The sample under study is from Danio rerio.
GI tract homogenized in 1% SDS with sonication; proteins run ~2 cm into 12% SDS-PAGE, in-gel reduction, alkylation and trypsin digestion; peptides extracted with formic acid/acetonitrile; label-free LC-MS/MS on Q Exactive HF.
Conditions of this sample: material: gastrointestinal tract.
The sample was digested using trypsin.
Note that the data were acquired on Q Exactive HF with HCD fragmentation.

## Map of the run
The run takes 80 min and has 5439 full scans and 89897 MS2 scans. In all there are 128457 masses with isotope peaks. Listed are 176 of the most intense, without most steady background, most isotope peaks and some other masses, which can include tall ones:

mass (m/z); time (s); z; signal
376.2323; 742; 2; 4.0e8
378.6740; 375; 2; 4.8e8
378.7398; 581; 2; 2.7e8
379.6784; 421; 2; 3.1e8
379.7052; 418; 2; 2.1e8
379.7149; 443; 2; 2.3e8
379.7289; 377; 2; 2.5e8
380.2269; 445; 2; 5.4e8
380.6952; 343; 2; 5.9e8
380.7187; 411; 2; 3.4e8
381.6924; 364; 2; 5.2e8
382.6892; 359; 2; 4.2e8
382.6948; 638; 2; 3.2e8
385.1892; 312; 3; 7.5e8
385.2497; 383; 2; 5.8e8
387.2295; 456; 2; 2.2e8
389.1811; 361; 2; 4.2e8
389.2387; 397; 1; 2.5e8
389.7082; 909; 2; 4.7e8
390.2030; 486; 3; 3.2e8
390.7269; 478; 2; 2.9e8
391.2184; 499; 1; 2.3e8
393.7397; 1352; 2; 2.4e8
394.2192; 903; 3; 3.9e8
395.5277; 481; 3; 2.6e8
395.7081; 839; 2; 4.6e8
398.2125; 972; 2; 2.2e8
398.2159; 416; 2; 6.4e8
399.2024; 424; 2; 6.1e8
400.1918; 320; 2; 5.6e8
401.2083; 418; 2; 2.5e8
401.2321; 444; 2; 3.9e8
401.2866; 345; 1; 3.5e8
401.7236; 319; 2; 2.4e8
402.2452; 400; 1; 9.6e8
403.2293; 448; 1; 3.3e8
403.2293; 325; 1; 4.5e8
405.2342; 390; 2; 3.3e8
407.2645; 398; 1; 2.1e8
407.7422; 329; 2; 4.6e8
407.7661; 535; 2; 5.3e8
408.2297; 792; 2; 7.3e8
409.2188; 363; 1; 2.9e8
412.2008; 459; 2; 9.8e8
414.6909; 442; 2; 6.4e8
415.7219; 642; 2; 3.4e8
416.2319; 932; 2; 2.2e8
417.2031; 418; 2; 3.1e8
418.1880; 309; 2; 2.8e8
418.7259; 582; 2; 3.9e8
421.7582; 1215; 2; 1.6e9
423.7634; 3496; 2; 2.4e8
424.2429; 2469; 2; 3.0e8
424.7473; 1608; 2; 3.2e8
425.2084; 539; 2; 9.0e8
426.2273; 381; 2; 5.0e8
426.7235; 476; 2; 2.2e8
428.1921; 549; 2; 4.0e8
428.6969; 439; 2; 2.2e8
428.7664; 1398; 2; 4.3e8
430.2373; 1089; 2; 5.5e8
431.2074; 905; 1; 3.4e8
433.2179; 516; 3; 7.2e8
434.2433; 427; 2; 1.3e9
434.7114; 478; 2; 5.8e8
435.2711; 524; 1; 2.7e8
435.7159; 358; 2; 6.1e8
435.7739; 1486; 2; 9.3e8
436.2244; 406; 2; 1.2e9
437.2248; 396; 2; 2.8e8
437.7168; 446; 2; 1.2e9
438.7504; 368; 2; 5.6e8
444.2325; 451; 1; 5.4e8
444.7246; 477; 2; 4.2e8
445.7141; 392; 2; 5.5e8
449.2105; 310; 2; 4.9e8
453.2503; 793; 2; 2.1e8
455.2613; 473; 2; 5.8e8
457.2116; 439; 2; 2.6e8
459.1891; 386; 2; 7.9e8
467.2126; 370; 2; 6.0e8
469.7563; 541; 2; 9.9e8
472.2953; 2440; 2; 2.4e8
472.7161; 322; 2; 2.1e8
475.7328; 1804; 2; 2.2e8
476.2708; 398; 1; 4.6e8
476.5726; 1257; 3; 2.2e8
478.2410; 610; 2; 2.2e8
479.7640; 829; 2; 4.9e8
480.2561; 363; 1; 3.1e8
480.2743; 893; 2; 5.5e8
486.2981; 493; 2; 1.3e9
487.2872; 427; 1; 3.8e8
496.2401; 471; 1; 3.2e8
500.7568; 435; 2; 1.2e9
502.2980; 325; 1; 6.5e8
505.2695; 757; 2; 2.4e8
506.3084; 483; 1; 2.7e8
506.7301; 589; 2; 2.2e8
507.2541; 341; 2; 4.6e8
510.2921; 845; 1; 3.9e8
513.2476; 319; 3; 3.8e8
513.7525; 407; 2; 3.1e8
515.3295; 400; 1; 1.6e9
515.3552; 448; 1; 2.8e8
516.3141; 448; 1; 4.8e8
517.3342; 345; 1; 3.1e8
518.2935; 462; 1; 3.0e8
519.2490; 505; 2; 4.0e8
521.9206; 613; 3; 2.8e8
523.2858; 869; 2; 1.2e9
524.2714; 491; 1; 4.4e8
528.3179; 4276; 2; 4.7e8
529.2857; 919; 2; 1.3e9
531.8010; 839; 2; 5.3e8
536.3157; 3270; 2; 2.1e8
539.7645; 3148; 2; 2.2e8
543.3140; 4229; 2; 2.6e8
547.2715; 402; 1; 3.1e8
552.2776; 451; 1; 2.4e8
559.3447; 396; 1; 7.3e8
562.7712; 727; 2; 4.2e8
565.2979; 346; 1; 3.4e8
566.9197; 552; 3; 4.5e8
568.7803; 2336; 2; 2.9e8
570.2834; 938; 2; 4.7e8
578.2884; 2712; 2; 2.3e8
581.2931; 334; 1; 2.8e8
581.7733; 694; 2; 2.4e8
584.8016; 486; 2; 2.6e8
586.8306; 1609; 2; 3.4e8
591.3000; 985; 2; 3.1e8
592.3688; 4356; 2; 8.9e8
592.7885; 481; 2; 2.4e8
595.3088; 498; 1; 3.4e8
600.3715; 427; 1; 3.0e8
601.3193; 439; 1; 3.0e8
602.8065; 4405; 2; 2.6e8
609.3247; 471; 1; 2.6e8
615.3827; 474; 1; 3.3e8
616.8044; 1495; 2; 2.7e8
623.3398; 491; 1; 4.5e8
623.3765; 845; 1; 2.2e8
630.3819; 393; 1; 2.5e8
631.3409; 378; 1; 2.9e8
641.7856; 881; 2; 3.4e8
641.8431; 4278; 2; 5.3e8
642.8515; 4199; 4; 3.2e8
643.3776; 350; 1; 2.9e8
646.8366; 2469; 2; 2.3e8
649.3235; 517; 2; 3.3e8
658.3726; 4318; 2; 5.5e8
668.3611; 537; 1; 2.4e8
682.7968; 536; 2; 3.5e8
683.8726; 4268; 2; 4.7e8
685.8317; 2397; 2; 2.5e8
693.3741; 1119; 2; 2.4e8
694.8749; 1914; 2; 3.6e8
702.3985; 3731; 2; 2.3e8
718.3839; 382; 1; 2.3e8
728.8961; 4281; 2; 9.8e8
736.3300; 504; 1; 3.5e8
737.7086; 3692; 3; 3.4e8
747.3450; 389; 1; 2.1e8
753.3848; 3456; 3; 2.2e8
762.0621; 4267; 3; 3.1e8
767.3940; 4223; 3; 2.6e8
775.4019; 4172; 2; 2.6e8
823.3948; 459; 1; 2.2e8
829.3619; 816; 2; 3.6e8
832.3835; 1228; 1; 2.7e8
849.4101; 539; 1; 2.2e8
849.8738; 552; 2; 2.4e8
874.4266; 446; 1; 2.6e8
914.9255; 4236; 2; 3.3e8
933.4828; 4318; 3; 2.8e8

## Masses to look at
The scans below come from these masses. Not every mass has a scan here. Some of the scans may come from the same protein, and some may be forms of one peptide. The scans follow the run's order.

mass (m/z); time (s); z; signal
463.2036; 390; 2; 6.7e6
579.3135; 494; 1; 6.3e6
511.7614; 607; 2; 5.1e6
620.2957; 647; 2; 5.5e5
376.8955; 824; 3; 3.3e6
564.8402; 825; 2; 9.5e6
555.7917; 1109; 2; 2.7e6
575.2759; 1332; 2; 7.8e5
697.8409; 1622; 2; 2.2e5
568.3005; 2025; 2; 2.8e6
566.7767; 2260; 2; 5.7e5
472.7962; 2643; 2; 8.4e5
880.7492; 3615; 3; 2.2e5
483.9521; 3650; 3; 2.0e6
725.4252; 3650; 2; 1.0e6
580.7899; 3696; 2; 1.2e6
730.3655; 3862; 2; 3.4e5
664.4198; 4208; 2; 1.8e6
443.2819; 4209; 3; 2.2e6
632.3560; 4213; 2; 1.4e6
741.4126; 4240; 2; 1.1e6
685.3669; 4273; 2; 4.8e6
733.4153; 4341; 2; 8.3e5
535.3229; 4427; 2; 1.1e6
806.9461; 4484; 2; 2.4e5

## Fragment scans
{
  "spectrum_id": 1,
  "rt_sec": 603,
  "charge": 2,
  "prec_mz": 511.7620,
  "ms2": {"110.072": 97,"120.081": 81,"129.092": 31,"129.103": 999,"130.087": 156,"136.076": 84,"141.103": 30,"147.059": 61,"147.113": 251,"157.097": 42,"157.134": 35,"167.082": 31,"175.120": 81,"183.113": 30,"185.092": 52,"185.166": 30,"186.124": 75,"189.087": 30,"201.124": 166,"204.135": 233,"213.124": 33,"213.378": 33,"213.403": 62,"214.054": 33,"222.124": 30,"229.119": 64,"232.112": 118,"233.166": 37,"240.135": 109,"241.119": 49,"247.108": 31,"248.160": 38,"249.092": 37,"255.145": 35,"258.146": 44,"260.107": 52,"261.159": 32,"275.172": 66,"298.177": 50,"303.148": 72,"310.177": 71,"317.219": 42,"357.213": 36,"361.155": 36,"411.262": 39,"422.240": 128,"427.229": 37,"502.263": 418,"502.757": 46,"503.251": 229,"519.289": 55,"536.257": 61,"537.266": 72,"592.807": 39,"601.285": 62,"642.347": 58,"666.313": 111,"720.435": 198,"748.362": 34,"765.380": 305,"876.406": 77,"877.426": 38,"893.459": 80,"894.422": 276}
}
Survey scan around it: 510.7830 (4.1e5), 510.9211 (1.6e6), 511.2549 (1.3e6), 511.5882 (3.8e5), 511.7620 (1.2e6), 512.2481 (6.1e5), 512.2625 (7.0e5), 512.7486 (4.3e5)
Putative peptide: KEVEDFAGK, confident, 99%
Assignments: 120.08 imm F; 129.10 y1-H2O; 130.09 y1-NH3; 147.11 y1; 186.12 y2-H2O; 204.14 y2; 240.14 b2-H2O; 241.12 b2-NH3; 258.15 b2; 275.17 y3; 357.21 b3; 422.24 y4; 502.76 prec-H2O²⁺; 503.25 prec-NH3²⁺; 537.27 y5; 601.29 b5; 666.31 y6; 765.38 y7; 876.41 b8; 894.42 y8

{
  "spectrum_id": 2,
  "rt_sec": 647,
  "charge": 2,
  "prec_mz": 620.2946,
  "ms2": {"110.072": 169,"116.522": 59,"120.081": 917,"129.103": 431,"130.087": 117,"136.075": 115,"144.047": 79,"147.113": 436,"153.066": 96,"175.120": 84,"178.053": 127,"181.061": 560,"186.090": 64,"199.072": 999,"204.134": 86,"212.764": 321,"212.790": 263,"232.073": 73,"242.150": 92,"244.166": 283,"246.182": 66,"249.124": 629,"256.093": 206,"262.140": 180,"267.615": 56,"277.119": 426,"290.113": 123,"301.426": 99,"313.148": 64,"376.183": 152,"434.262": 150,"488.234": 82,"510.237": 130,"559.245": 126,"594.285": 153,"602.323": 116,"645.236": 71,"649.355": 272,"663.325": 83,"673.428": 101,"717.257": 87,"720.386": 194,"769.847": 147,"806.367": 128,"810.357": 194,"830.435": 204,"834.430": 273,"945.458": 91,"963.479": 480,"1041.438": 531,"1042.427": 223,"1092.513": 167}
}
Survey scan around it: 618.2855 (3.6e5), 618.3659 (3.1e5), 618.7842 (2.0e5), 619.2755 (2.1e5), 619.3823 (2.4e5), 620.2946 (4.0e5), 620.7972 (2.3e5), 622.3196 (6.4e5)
Putative peptide: FEENASQSTVK, confident, 99%
Assignments: 120.08 imm F; 129.10 y1-H2O; 130.09 y1-NH3; 147.11 y1; 246.18 y2; 249.12 a2; 277.12 b2; 434.26 y4; 649.36 y6; 720.39 y7; 834.43 y8; 945.46 y9-H2O; 963.48 y9; 1092.51 y10

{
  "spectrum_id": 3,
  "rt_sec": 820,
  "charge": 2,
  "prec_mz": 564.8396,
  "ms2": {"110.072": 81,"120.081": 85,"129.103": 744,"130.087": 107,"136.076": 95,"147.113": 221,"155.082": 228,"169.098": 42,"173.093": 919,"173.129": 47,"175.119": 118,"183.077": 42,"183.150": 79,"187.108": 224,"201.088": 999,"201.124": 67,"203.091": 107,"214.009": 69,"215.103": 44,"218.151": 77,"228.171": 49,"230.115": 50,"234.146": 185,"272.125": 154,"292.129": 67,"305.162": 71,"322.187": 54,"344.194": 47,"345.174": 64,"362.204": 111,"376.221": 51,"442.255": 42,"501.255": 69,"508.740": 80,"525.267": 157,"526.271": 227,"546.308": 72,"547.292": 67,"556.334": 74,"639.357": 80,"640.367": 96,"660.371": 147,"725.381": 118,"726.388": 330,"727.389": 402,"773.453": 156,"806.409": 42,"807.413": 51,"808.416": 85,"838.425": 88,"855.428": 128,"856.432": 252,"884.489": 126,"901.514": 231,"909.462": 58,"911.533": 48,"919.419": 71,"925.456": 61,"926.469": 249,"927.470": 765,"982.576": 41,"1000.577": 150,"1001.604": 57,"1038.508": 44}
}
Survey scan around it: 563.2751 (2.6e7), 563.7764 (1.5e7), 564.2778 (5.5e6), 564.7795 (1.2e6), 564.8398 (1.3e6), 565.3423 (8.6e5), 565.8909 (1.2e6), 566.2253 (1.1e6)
Putative peptide: KVQIGNISAAK, confident, 99%
Assignments: 129.10 y1-H2O; 130.09 y1-NH3; 147.11 y1; 201.12 y2-NH3; 218.15 y2; 228.17 b2; 376.22 y4; 442.26 y9-H2O²⁺; 556.33 prec-NH3²⁺; 660.37 y7; 773.45 y8; 884.49 y9-NH3; 901.51 y9; 911.53 b9; 982.58 b10; 1000.58 y10

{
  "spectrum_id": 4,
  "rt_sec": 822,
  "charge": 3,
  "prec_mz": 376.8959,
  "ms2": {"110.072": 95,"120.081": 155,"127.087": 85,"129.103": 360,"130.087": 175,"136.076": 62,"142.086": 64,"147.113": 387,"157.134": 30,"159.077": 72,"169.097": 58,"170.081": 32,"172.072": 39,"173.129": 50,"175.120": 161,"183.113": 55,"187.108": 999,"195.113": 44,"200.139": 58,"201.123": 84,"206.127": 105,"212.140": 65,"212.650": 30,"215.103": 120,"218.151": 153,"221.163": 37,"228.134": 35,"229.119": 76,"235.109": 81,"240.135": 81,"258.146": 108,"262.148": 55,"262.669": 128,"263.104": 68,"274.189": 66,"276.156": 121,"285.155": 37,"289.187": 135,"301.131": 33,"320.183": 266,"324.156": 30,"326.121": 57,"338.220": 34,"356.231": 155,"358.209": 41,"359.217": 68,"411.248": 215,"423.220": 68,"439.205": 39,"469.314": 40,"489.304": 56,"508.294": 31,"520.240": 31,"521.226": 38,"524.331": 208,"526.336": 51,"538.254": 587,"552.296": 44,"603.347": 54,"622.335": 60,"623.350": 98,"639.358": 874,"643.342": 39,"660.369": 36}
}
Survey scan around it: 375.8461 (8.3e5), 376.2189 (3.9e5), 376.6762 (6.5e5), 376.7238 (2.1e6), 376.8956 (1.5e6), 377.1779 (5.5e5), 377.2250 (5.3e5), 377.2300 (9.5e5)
The same neutral mass as scan 3, at another charge and at about the same time. Recurring here: that scan's y1, y2 and y7.
Putative peptide: KVQIGNISAAK, confident, 99%
Assignments: 129.10 y1-H2O; 130.09 y1-NH3; 147.11 y1; 200.14 y2-H2O; 201.12 y2-NH3; 218.15 y2; 289.19 y3; 338.22 b3-H2O; 356.23 b3; 358.21 y4-H2O; 469.31 b4; 489.30 y5; 526.34 b5; 603.35 y6; 623.35 b6-NH3; 643.34 y7-NH3; 660.37 y7

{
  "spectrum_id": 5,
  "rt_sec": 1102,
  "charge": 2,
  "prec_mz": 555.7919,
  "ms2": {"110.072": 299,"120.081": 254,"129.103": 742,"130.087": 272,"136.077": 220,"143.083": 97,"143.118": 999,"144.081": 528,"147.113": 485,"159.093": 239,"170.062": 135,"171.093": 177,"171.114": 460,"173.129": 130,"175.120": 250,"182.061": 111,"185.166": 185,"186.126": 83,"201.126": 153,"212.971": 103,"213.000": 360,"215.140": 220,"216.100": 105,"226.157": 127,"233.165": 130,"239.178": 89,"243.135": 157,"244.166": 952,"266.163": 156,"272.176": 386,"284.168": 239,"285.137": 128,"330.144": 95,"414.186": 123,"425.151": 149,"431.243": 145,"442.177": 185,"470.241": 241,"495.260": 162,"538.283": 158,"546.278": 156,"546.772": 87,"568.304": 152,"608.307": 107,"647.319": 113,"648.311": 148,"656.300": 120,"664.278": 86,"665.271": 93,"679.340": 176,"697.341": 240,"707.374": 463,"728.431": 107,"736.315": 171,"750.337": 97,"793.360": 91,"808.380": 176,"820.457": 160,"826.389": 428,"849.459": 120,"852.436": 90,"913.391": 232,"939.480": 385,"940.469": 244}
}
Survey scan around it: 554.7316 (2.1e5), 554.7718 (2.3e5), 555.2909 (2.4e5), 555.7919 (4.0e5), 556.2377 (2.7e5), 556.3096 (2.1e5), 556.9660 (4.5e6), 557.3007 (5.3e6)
Putative peptide: GLLEEHFHK via the M+1 peak, confident, 99%
Assignments: 110.07 imm H; 120.08 imm F; 129.10 y1-H2O; 130.09 y1-NH3; 143.12 a2; 147.11 y1; 171.11 b2; 266.16 y2-H2O; 284.17 y2; 431.24 y3; 470.24 y7²⁺; 546.28 prec-H2O²⁺; 546.77 prec-NH3²⁺; 568.30 y4; 679.34 b6; 697.34 y5; 808.38 y6-H2O; 826.39 y6; 939.48 y7

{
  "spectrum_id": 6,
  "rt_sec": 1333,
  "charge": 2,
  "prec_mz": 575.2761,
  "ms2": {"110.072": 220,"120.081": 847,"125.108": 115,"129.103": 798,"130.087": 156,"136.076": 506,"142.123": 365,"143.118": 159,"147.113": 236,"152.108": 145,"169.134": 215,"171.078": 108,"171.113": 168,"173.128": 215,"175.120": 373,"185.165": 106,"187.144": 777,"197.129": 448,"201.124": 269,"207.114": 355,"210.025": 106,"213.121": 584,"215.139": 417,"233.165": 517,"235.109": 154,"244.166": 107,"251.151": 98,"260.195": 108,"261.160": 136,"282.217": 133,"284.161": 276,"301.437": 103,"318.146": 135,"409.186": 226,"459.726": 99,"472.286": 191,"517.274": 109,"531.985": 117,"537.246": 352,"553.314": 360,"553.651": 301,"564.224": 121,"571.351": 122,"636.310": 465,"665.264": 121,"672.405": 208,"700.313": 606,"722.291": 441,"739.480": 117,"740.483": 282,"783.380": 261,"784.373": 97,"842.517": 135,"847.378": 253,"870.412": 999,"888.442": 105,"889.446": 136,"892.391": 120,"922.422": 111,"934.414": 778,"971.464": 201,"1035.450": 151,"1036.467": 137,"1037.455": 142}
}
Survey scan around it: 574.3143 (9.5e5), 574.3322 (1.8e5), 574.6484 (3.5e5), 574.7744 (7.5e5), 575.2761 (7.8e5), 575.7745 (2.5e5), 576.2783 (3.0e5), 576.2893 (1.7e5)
Putative peptide: LTSFYQSM(+15.99)R via the M+1 peak, confident, 99%
Assignments: 120.08 imm F; 136.08 imm Y; 175.12 y1; 187.14 a2; 197.13 b2-H2O; 215.14 b2; 284.16 b3-H2O; 409.19 y3; 537.25 y4; 636.31 y5-CH4SO; 700.31 y5; 783.38 y6-CH4SO; 847.38 y6; 870.41 y7-CH4SO; 934.41 y7; 971.46 y8-CH4SO; 1035.45 y8

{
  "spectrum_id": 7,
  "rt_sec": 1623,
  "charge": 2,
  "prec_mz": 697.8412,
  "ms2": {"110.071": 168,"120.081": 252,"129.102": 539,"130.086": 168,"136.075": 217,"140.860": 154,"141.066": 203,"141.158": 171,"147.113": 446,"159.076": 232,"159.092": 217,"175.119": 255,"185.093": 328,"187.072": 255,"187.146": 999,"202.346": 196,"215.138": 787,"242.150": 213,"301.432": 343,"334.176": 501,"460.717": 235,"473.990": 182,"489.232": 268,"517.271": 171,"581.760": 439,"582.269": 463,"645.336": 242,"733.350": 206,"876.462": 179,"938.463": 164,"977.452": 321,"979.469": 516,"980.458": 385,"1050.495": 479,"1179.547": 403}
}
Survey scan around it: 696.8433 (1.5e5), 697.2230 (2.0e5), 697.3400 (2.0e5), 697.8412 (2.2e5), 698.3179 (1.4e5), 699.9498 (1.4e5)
Putative peptide: none found

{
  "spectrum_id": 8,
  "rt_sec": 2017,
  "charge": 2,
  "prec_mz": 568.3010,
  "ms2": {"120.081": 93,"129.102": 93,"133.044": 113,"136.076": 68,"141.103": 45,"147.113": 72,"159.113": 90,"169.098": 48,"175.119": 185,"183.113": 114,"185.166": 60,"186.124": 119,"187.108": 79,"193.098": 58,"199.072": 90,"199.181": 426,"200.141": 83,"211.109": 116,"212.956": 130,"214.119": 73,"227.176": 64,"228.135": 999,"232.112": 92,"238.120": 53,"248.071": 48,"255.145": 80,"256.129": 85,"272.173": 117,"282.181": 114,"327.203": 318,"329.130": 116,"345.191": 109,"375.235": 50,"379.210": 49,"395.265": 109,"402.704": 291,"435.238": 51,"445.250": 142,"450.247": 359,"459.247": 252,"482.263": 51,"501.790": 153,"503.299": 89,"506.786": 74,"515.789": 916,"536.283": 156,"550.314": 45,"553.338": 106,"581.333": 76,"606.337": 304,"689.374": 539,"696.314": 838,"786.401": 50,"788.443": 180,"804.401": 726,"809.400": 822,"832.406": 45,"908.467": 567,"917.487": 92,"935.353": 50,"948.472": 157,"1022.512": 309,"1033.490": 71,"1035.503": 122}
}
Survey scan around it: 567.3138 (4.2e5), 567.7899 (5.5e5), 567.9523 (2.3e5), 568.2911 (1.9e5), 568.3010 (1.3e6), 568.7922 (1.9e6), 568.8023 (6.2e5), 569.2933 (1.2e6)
Putative peptide: INVIC(+57.02)TYPR, confident, 99%
Assignments: 133.04 imm C(cam); 136.08 imm Y; 175.12 y1; 200.14 a2; 211.11 b2-NH3; 228.14 b2; 255.15 y2-NH3; 272.17 y2; 327.20 b3; 435.24 y3; 536.28 y4; 696.31 y5; 809.40 y6; 908.47 y7; 1022.51 y8

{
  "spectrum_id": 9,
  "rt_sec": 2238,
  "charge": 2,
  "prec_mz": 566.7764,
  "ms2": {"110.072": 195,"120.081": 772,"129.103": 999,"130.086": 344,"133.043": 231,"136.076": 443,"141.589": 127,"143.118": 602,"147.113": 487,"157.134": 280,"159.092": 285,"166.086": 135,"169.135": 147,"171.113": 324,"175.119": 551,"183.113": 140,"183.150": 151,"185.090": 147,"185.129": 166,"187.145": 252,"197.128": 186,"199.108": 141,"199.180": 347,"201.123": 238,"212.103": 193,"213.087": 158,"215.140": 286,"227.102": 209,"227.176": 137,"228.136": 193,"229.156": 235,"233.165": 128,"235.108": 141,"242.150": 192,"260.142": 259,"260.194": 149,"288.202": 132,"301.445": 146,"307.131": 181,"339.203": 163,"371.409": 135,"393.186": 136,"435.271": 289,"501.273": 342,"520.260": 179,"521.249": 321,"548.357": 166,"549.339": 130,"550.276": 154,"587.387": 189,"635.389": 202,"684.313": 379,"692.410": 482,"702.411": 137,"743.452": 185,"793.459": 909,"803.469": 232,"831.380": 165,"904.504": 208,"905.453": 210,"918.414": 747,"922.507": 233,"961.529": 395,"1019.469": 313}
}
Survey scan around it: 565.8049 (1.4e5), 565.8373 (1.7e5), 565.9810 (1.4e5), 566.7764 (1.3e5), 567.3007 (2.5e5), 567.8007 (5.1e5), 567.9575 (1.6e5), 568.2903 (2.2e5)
Putative peptide: LTSFYQSMR, confident, 99%
Assignments: 120.08 imm F; 136.08 imm Y; 175.12 y1; 187.15 a2; 197.13 b2-H2O; 215.14 b2; 393.19 y3; 521.25 y4; 684.31 y5; 831.38 y6; 918.41 y7; 1019.47 y8
Probably co-isolated: GLGTTDSVLIR, 2+, precursor 566.32. Ions: 171.11 b2; 228.14 b3; 288.20 y2; 587.39 y5; 702.41 y6; 904.50 y8; 961.53 y9

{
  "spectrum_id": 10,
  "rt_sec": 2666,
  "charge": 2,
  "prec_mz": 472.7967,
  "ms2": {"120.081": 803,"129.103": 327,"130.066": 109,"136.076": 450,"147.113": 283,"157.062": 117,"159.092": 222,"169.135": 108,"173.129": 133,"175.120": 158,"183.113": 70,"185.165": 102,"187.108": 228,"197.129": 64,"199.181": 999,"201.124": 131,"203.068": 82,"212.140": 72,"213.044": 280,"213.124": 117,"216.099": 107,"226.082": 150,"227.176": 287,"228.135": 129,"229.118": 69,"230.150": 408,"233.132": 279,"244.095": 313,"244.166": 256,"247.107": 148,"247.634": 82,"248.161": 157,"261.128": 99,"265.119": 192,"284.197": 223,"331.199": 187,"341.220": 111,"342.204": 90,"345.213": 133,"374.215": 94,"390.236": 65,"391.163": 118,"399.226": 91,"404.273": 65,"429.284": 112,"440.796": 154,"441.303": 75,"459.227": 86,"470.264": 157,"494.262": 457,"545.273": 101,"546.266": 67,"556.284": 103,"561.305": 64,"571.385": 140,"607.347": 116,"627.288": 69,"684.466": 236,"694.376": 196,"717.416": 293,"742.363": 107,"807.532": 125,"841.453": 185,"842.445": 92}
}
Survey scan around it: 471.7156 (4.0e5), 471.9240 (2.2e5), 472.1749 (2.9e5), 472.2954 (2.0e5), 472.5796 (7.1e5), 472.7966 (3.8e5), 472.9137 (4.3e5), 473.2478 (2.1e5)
Putative peptide: M(+15.99)LLLITPK, fairly confident, 90%
Assignments: 129.10 y1-H2O; 147.11 y1; 197.13 b2-CH4SO; 233.13 a2; 244.17 y2; 261.13 b2; 345.21 y3; 374.22 b3; 440.80 prec-CH4SO²⁺; 571.39 y5; 684.47 y6

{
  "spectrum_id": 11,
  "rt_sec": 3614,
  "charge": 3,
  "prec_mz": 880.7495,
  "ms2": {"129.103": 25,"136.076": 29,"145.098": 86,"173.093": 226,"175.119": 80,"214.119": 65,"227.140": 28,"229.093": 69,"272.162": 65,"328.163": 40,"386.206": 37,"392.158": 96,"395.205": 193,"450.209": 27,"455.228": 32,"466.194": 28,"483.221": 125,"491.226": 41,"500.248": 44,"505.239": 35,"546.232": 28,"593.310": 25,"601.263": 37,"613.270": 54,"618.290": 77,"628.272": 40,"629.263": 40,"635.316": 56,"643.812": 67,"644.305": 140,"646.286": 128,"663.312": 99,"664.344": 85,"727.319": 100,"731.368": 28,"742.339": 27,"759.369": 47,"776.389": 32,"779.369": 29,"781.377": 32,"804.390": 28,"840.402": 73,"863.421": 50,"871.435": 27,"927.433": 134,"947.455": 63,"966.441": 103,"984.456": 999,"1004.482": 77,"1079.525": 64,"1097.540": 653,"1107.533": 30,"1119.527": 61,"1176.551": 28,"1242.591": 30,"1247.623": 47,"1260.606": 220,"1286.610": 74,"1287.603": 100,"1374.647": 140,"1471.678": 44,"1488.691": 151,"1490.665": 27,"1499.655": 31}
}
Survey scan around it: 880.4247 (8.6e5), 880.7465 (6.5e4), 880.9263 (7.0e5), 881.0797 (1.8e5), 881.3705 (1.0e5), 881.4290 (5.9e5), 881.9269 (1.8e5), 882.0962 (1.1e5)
Putative peptide: not identified

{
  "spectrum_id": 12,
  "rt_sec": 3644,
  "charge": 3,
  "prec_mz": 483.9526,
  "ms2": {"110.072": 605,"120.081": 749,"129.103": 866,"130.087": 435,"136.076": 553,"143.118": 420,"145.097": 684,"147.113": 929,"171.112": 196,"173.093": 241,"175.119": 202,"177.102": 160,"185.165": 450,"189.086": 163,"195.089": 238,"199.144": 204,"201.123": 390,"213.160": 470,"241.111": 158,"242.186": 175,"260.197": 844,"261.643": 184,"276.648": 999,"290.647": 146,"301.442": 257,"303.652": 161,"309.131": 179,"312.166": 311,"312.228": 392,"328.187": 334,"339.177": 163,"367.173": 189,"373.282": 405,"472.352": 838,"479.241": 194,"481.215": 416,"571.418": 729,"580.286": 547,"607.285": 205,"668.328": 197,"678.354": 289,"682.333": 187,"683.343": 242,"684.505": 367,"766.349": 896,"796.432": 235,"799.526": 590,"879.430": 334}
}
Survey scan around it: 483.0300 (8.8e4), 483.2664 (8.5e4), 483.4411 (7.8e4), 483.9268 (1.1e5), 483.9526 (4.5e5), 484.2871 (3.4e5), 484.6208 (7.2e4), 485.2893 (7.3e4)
Putative peptide: TAGHNVADLVVILK, confident, 99%
Assignments: 110.07 imm H; 129.10 y1-H2O; 130.09 y1-NH3; 143.12 VA-CO internal; 145.10 a2; 147.11 y1; 171.11 VA internal; 173.09 b2; 185.17 LV-CO internal; 195.09 GH internal; 199.14 VV internal; 213.16 LV internal; 241.11 b5²⁺; 242.19 y2-H2O; 260.20 y2; 290.65 b6²⁺; 309.13 GHN internal; 312.23 LVV internal; 328.19 DLV internal; 339.18 a4; 367.17 b4; 373.28 y3; 472.35 y4; 481.22 b5; 571.42 y5; 580.29 b6; 684.51 y6; 766.35 b8; 799.53 y7; 879.43 b9

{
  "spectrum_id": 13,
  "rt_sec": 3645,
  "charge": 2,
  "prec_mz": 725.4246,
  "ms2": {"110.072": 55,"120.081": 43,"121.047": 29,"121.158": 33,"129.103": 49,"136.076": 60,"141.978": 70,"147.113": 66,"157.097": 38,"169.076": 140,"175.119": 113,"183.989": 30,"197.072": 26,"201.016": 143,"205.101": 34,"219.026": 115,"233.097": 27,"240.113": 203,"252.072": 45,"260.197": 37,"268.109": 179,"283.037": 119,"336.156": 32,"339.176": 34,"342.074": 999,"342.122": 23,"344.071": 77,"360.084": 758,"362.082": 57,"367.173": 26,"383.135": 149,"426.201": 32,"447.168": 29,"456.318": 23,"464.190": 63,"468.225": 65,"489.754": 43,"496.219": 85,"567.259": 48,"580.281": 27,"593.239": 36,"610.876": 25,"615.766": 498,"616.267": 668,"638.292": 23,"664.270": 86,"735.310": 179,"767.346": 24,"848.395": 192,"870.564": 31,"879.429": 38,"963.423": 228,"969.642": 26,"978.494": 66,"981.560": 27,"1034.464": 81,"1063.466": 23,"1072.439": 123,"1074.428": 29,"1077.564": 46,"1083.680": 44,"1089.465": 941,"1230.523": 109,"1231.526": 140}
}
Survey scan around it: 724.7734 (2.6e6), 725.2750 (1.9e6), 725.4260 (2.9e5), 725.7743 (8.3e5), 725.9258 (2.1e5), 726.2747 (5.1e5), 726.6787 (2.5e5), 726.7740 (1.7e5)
The same neutral mass as scan 12, in a different charge state and at about the same time. Shared peaks include scan 12's b4, b6, b9, y1 and y2.
Putative peptide: TAGHNVADLVVILK, fairly confident, 90%
Assignments: 110.07 imm H; 129.10 y1-H2O; 147.11 y1; 260.20 y2; 339.18 a4; 367.17 b4; 464.19 b5-NH3; 489.75 b10²⁺; 580.28 b6; 610.88 y11²⁺; 870.56 y8; 879.43 b9; 969.64 y9; 978.49 b10; 1077.56 b11; 1083.68 y10

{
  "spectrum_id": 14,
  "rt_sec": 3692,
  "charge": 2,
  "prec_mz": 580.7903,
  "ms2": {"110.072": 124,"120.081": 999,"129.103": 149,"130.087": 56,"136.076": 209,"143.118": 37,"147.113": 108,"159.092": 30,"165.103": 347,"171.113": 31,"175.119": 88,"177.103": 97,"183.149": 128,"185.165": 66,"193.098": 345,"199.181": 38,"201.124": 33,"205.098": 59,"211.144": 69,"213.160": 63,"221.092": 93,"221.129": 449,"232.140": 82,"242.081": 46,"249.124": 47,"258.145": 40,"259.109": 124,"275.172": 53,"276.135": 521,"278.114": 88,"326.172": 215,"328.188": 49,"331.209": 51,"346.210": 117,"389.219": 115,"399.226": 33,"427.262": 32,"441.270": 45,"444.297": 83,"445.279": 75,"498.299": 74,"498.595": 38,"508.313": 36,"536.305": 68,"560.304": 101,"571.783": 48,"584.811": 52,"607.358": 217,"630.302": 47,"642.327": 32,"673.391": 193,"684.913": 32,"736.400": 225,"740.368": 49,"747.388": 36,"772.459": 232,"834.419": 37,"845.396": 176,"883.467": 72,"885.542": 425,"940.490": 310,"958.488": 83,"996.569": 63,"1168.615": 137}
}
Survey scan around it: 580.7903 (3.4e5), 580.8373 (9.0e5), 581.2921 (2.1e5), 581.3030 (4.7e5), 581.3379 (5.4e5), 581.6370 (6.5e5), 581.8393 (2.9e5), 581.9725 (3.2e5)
Putative peptide: GYGFEYIVGR, confident, 99%
Assignments: 120.08 imm F; 136.08 imm Y; 175.12 y1; 193.10 a2; 221.09 b2; 232.14 y2; 278.11 b3; 331.21 y3; 444.30 y4; 571.78 prec-H2O²⁺; 607.36 y5; 736.40 y6; 883.47 y7; 940.49 y8
Probably co-isolated: FQLVLDVAQK, 2+, precursor 580.84. Ions: 147.11 y1; 275.17 y2; 276.14 b2; 346.21 y3; 389.22 b3; 445.28 y4; 560.30 y5; 673.39 y6; 772.46 y7; 885.54 y8

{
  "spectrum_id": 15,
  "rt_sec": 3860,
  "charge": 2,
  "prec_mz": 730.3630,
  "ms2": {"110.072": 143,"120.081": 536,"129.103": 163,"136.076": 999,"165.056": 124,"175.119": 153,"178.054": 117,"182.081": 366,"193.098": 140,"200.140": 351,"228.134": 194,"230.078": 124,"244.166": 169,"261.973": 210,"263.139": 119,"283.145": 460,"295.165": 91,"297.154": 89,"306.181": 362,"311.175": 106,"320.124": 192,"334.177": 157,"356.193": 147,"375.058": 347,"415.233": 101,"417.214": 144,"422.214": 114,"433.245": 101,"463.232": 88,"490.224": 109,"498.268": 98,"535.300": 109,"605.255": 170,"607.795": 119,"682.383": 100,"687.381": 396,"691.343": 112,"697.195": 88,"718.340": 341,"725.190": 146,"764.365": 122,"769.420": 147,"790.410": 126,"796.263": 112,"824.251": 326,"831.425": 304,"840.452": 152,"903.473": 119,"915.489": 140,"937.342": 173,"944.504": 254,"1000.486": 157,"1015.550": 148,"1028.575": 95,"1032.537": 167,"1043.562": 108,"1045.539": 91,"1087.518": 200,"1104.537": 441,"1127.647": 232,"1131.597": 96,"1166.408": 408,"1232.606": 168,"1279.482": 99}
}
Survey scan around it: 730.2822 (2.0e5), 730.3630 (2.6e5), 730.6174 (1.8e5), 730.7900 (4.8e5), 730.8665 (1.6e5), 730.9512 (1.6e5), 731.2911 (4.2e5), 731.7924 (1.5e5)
Putative peptide: NLQC(+57.02)LIIDEADR, confident, 99%
Assignments: 175.12 y1; 200.14 a2; 228.13 b2; 356.19 b3; 490.22 y4; 605.26 y5; 607.80 y10-H2O²⁺; 718.34 y6; 831.43 y7; 944.50 y8; 1087.52 y9-NH3; 1104.54 y9; 1232.61 y10

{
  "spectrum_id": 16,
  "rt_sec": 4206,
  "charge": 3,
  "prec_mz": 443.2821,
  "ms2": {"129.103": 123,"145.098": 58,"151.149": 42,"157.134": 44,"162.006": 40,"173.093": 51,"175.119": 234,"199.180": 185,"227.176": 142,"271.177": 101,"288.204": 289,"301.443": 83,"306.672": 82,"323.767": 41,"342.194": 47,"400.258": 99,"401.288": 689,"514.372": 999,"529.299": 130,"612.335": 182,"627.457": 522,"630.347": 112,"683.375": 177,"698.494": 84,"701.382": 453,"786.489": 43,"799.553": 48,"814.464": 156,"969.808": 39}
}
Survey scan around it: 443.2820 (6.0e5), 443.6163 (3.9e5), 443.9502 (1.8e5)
Putative peptide: KTAVETAILLLR, confident, 99%
Assignments: 145.10 TA-CO internal; 173.09 TA internal; 175.12 y1; 199.18 IL-CO internal; 227.18 IL internal; 271.18 y2-NH3; 288.20 y2; 306.67 b6-H2O²⁺; 342.19 b7-H2O²⁺; 400.26 b4; 401.29 y3; 514.37 y4; 529.30 b5; 612.34 b6-H2O; 627.46 y5; 630.35 b6; 683.38 b7-H2O; 698.49 y6; 701.38 b7; 814.46 b8

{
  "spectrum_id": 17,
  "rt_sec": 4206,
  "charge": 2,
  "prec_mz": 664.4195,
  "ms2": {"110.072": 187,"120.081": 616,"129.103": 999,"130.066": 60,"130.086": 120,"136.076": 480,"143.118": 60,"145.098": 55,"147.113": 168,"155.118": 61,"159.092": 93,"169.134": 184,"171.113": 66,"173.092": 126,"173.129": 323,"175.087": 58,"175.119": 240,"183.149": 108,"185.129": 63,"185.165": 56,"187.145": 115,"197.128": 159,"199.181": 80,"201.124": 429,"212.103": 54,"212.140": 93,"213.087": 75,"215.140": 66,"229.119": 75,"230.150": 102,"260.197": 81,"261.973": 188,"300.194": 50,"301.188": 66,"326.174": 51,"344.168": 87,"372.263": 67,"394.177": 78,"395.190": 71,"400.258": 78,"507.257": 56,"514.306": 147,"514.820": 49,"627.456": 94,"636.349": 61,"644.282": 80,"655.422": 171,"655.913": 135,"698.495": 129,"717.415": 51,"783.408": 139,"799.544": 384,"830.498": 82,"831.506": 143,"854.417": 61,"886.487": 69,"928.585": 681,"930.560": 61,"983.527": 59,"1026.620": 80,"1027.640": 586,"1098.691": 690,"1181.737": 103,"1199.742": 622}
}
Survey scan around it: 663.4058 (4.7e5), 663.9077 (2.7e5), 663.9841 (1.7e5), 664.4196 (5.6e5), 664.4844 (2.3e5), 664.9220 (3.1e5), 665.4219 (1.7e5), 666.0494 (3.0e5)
The same neutral mass as scan 16, at another charge and at about the same time. Recurring here: scan 16's b4, y1, y5 and y6.
Putative peptide: KTAVETAILLLR, confident, 99%
Assignments: 175.12 y1; 212.14 b2-H2O; 230.15 b2; 301.19 b3; 372.26 a4; 400.26 b4; 627.46 y5; 655.42 prec-H2O²⁺; 655.91 prec-NH3²⁺; 698.50 y6; 799.54 y7; 928.59 y8; 1098.69 y10; 1181.74 y11-H2O; 1199.74 y11

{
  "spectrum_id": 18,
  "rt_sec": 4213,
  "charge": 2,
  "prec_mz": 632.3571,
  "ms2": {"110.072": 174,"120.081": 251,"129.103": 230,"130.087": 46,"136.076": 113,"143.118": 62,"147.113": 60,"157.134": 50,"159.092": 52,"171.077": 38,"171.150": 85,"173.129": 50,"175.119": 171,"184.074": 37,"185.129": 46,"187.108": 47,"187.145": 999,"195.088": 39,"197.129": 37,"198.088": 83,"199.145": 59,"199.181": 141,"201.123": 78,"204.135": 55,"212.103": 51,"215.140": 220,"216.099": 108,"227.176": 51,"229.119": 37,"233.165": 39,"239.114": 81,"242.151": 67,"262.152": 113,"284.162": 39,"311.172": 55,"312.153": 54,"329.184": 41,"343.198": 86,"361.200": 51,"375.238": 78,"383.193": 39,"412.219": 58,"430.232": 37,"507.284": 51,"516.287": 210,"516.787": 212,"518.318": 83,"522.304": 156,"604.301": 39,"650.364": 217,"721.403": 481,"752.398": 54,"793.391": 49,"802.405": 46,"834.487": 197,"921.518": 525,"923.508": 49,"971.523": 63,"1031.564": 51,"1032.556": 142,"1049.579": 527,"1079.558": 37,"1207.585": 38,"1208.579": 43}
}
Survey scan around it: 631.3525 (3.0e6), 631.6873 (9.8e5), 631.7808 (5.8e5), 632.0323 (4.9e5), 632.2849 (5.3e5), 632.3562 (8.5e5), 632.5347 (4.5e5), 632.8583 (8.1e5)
Putative peptide: TIQSLAQFISR, confident, 99%
Assignments: 120.08 imm F; 157.13 LA-CO internal; 173.13 SL-CO internal; 175.12 y1; 185.13 LA internal; 187.15 a2; 197.13 b2-H2O; 198.09 QS-H2O internal; 201.12 SL internal; 215.14 b2; 216.10 QS internal; 242.15 IQ internal; 262.15 y2; 311.17 IQS-H2O internal; 329.18 IQS internal; 343.20 b3; 375.24 y3; 412.22 b4-H2O; 430.23 b4; 516.29 y9-H2O²⁺; 516.79 y9-H2O²⁺ M+1; 522.30 y4; 650.36 y5; 721.40 y6; 834.49 y7; 921.52 y8; 1031.56 y9-H2O; 1032.56 y9-NH3; 1049.58 y9

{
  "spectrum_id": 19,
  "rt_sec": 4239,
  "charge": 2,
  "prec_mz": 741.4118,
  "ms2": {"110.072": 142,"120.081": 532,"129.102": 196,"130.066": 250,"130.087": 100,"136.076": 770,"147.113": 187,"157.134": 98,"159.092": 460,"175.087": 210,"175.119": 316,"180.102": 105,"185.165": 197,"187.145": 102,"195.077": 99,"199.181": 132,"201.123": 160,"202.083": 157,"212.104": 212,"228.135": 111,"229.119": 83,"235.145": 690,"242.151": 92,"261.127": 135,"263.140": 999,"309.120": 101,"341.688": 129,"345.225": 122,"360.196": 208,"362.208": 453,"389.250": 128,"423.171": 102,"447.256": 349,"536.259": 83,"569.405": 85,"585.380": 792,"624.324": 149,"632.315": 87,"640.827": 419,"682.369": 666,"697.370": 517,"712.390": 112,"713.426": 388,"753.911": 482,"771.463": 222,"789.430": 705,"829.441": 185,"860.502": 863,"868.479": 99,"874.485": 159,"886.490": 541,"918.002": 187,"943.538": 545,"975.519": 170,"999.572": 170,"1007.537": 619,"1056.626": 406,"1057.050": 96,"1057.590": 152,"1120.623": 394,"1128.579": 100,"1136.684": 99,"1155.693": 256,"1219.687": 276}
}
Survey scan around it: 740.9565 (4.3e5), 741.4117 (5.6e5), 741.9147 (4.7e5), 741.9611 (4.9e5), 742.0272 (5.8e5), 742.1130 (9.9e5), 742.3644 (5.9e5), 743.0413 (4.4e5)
Putative peptide: YVVIM(+15.99)FQPVTLR, confident, 99%
Assignments: 120.08 imm F; 136.08 imm Y; 175.12 y1; 235.15 a2; 263.14 b2; 360.20 VIM(+15.99) internal; 362.21 b3; 389.25 y3; 423.17 M(+15.99)FQ internal; 713.43 y6; 860.50 y7; 943.54 y8-CH4SO; 1007.54 y8; 1056.63 y9-CH4SO; 1120.62 y9; 1155.69 y10-CH4SO; 1219.69 y10

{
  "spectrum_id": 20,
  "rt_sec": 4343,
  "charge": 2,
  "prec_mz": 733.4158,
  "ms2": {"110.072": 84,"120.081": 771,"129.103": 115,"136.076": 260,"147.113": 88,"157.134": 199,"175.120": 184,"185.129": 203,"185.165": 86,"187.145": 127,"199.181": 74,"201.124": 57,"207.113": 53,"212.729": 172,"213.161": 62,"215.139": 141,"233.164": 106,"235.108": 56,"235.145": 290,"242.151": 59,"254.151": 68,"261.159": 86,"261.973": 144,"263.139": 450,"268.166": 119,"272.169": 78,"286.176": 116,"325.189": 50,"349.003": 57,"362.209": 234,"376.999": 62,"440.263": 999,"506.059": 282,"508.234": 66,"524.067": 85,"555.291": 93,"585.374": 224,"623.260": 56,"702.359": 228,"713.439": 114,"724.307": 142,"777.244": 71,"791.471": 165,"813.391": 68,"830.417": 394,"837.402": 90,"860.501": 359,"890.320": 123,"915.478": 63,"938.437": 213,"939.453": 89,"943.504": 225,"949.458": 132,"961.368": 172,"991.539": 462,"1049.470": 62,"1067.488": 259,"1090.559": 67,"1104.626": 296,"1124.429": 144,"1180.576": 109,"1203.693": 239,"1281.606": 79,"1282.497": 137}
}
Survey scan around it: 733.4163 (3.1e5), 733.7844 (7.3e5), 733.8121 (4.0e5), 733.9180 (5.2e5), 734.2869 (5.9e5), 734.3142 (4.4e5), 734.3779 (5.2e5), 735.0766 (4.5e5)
Against scan 19, the neutral mass is about 15.99 Da lighter. The peaks in common include that scan's b2, b3, y1, y6 and y7. Moved by the same mass: scan 19's y8 to 991.54, y9 to 1104.63, y10 to 1203.69.
Putative peptide: YVVIMFQPVTLR, confident, 99%
Assignments: 120.08 imm F; 136.08 imm Y; 175.12 y1; 235.15 a2; 263.14 b2; 325.19 QPV internal; 362.21 b3; 585.37 y5; 713.44 y6; 860.50 y7; 991.54 y8; 1104.63 y9; 1203.69 y10

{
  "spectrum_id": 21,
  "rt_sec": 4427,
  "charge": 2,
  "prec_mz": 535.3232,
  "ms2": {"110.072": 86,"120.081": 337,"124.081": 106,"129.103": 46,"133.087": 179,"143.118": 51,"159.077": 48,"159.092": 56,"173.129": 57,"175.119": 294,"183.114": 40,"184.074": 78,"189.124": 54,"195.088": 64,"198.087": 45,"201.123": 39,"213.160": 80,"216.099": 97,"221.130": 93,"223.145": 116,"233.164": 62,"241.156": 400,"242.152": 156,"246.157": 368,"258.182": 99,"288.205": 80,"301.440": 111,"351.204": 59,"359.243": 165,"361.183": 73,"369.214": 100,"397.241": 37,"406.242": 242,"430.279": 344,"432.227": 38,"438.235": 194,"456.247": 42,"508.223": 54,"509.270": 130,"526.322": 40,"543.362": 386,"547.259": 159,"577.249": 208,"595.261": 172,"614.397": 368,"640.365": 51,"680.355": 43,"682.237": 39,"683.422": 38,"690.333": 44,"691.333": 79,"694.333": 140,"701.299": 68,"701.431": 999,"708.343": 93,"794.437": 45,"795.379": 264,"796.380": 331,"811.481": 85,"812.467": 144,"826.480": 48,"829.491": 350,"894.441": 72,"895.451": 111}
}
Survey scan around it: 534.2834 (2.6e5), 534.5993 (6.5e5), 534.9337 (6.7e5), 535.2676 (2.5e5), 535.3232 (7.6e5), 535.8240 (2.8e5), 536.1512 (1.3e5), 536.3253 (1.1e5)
Putative peptide: (+27.99)-VLQSALAAIR, fairly confident, 85%
Assignments: 159.08 SA internal; 175.12 y1; 198.09 QS-H2O internal; 213.16 a2; 216.10 QS internal; 223.15 b2-H2O; 241.16 b2; 242.15 LQ internal; 288.21 y2; 351.20 b3-H2O; 359.24 y3; 369.21 b3; 406.24 y8-H2O²⁺; 430.28 y4; 438.24 b4-H2O; 456.25 b4; 509.27 b5-H2O; 526.32 prec-H2O²⁺; 543.36 y5; 614.40 y6; 640.37 b6; 683.42 y7-H2O; 701.43 y7; 811.48 y8-H2O; 812.47 y8-NH3; 829.49 y8

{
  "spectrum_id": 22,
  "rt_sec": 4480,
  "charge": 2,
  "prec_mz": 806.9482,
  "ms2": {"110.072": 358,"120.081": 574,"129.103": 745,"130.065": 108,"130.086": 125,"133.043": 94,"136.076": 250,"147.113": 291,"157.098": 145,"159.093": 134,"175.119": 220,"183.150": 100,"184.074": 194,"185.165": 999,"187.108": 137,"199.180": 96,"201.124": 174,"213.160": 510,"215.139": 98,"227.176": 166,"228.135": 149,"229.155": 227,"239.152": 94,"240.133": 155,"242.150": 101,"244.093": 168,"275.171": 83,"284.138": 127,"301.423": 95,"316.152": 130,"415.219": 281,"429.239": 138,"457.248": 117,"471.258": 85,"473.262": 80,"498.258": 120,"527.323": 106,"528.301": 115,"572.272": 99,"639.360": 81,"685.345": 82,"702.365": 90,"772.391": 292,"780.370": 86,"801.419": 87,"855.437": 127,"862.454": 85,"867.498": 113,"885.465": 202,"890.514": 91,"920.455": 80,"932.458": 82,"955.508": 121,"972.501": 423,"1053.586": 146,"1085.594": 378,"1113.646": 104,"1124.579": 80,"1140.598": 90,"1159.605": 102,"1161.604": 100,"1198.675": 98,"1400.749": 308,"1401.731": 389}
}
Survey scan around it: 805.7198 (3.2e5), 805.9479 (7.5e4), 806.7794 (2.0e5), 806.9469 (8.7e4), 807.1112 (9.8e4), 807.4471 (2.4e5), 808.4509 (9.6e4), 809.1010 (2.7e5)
Putative peptide: IVSDILSLSLDYFK, confident, 99%
Assignments: 120.08 imm F; 129.10 y1-H2O; 130.09 y1-NH3; 136.08 imm Y; 147.11 y1; 185.17 a2; 187.11 VS internal; 199.18 IL-CO internal; 201.12 LS internal; 213.16 b2; 227.18 IL internal; 316.15 SDI internal; 415.22 b4; 429.24 SDIL internal; 457.25 y3; 528.30 b5; 572.27 y4; 685.35 y5; 772.39 y6; 885.47 y7; 972.50 y8; 1085.59 y9; 1198.68 y10; 1400.75 y12

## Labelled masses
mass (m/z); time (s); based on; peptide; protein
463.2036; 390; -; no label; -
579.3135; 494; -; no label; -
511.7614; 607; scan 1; KEVEDFAGK; shmt1
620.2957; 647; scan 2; FEENASQSTVK; ilf2
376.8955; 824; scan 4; KVQIGNISAAK; cct3
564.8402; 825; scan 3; KVQIGNISAAK; cct3
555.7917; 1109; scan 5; GLLEEHFHK via the M+1 peak; shmt1
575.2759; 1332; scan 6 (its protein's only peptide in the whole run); LTSFYQSM(+15.99)R via the M+1 peak; LOC100007703 protein (A8KBI4) (rests on one peptide)
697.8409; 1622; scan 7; no label; -
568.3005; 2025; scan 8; INVIC(+57.02)TYPR; lsr
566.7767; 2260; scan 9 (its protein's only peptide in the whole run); LTSFYQSMR; LOC100007703 protein (A8KBI4) (rests on one peptide)
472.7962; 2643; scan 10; M(+15.99)LLLITPK; slc4a1a
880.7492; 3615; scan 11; no label; -
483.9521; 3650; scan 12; TAGHNVADLVVILK; ilf2
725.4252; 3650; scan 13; TAGHNVADLVVILK; ilf2
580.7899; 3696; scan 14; GYGFEYIVGR; slc4a1a
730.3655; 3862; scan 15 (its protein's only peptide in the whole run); NLQC(+57.02)LIIDEADR; ddx18 (rests on one peptide)
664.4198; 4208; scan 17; KTAVETAILLLR; cct3
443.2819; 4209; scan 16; KTAVETAILLLR; cct3
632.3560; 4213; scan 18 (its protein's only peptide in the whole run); TIQSLAQFISR; atg12 (rests on one peptide)
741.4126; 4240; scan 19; YVVIM(+15.99)FQPVTLR; lsr
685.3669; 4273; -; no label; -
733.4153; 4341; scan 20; YVVIMFQPVTLR; lsr
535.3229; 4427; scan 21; (+27.99)-VLQSALAAIR; ilf2
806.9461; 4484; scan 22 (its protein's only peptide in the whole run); IVSDILSLSLDYFK; baxb (rests on one peptide)

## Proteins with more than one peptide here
- Scans 1 and 5: 2 peptides of Serine hydroxymethyltransferase (shmt1, Q7SXN1). These scans cover residues 409-417 and 464-472 of its 481 residues.
- Scans 2, 12, 13 and 21: 3 peptides of Interleukin enhancer-binding factor 2 homolog (ilf2, Q6NZ06). These scans cover residues 114-127, 197-206 and 211-221 of its 387 residues.
- Scans 3, 4, 16 and 17: 2 peptides of T-complex protein 1 subunit gamma (cct3, Q8JHI7). These scans cover residues 20-30 and 506-517 of its 543 residues.
- Scans 8, 19 and 20: 2 peptides of Lipolysis-stimulated lipoprotein receptor (lsr, A0A0R4IPT5). These scans cover residues 19-39 of its 618 residues.
- Scans 10 and 14: 2 peptides of Anion exchange protein (slc4a1a, Q7ZZJ7). These scans cover residues 465-474 and 814-821 of its 905 residues.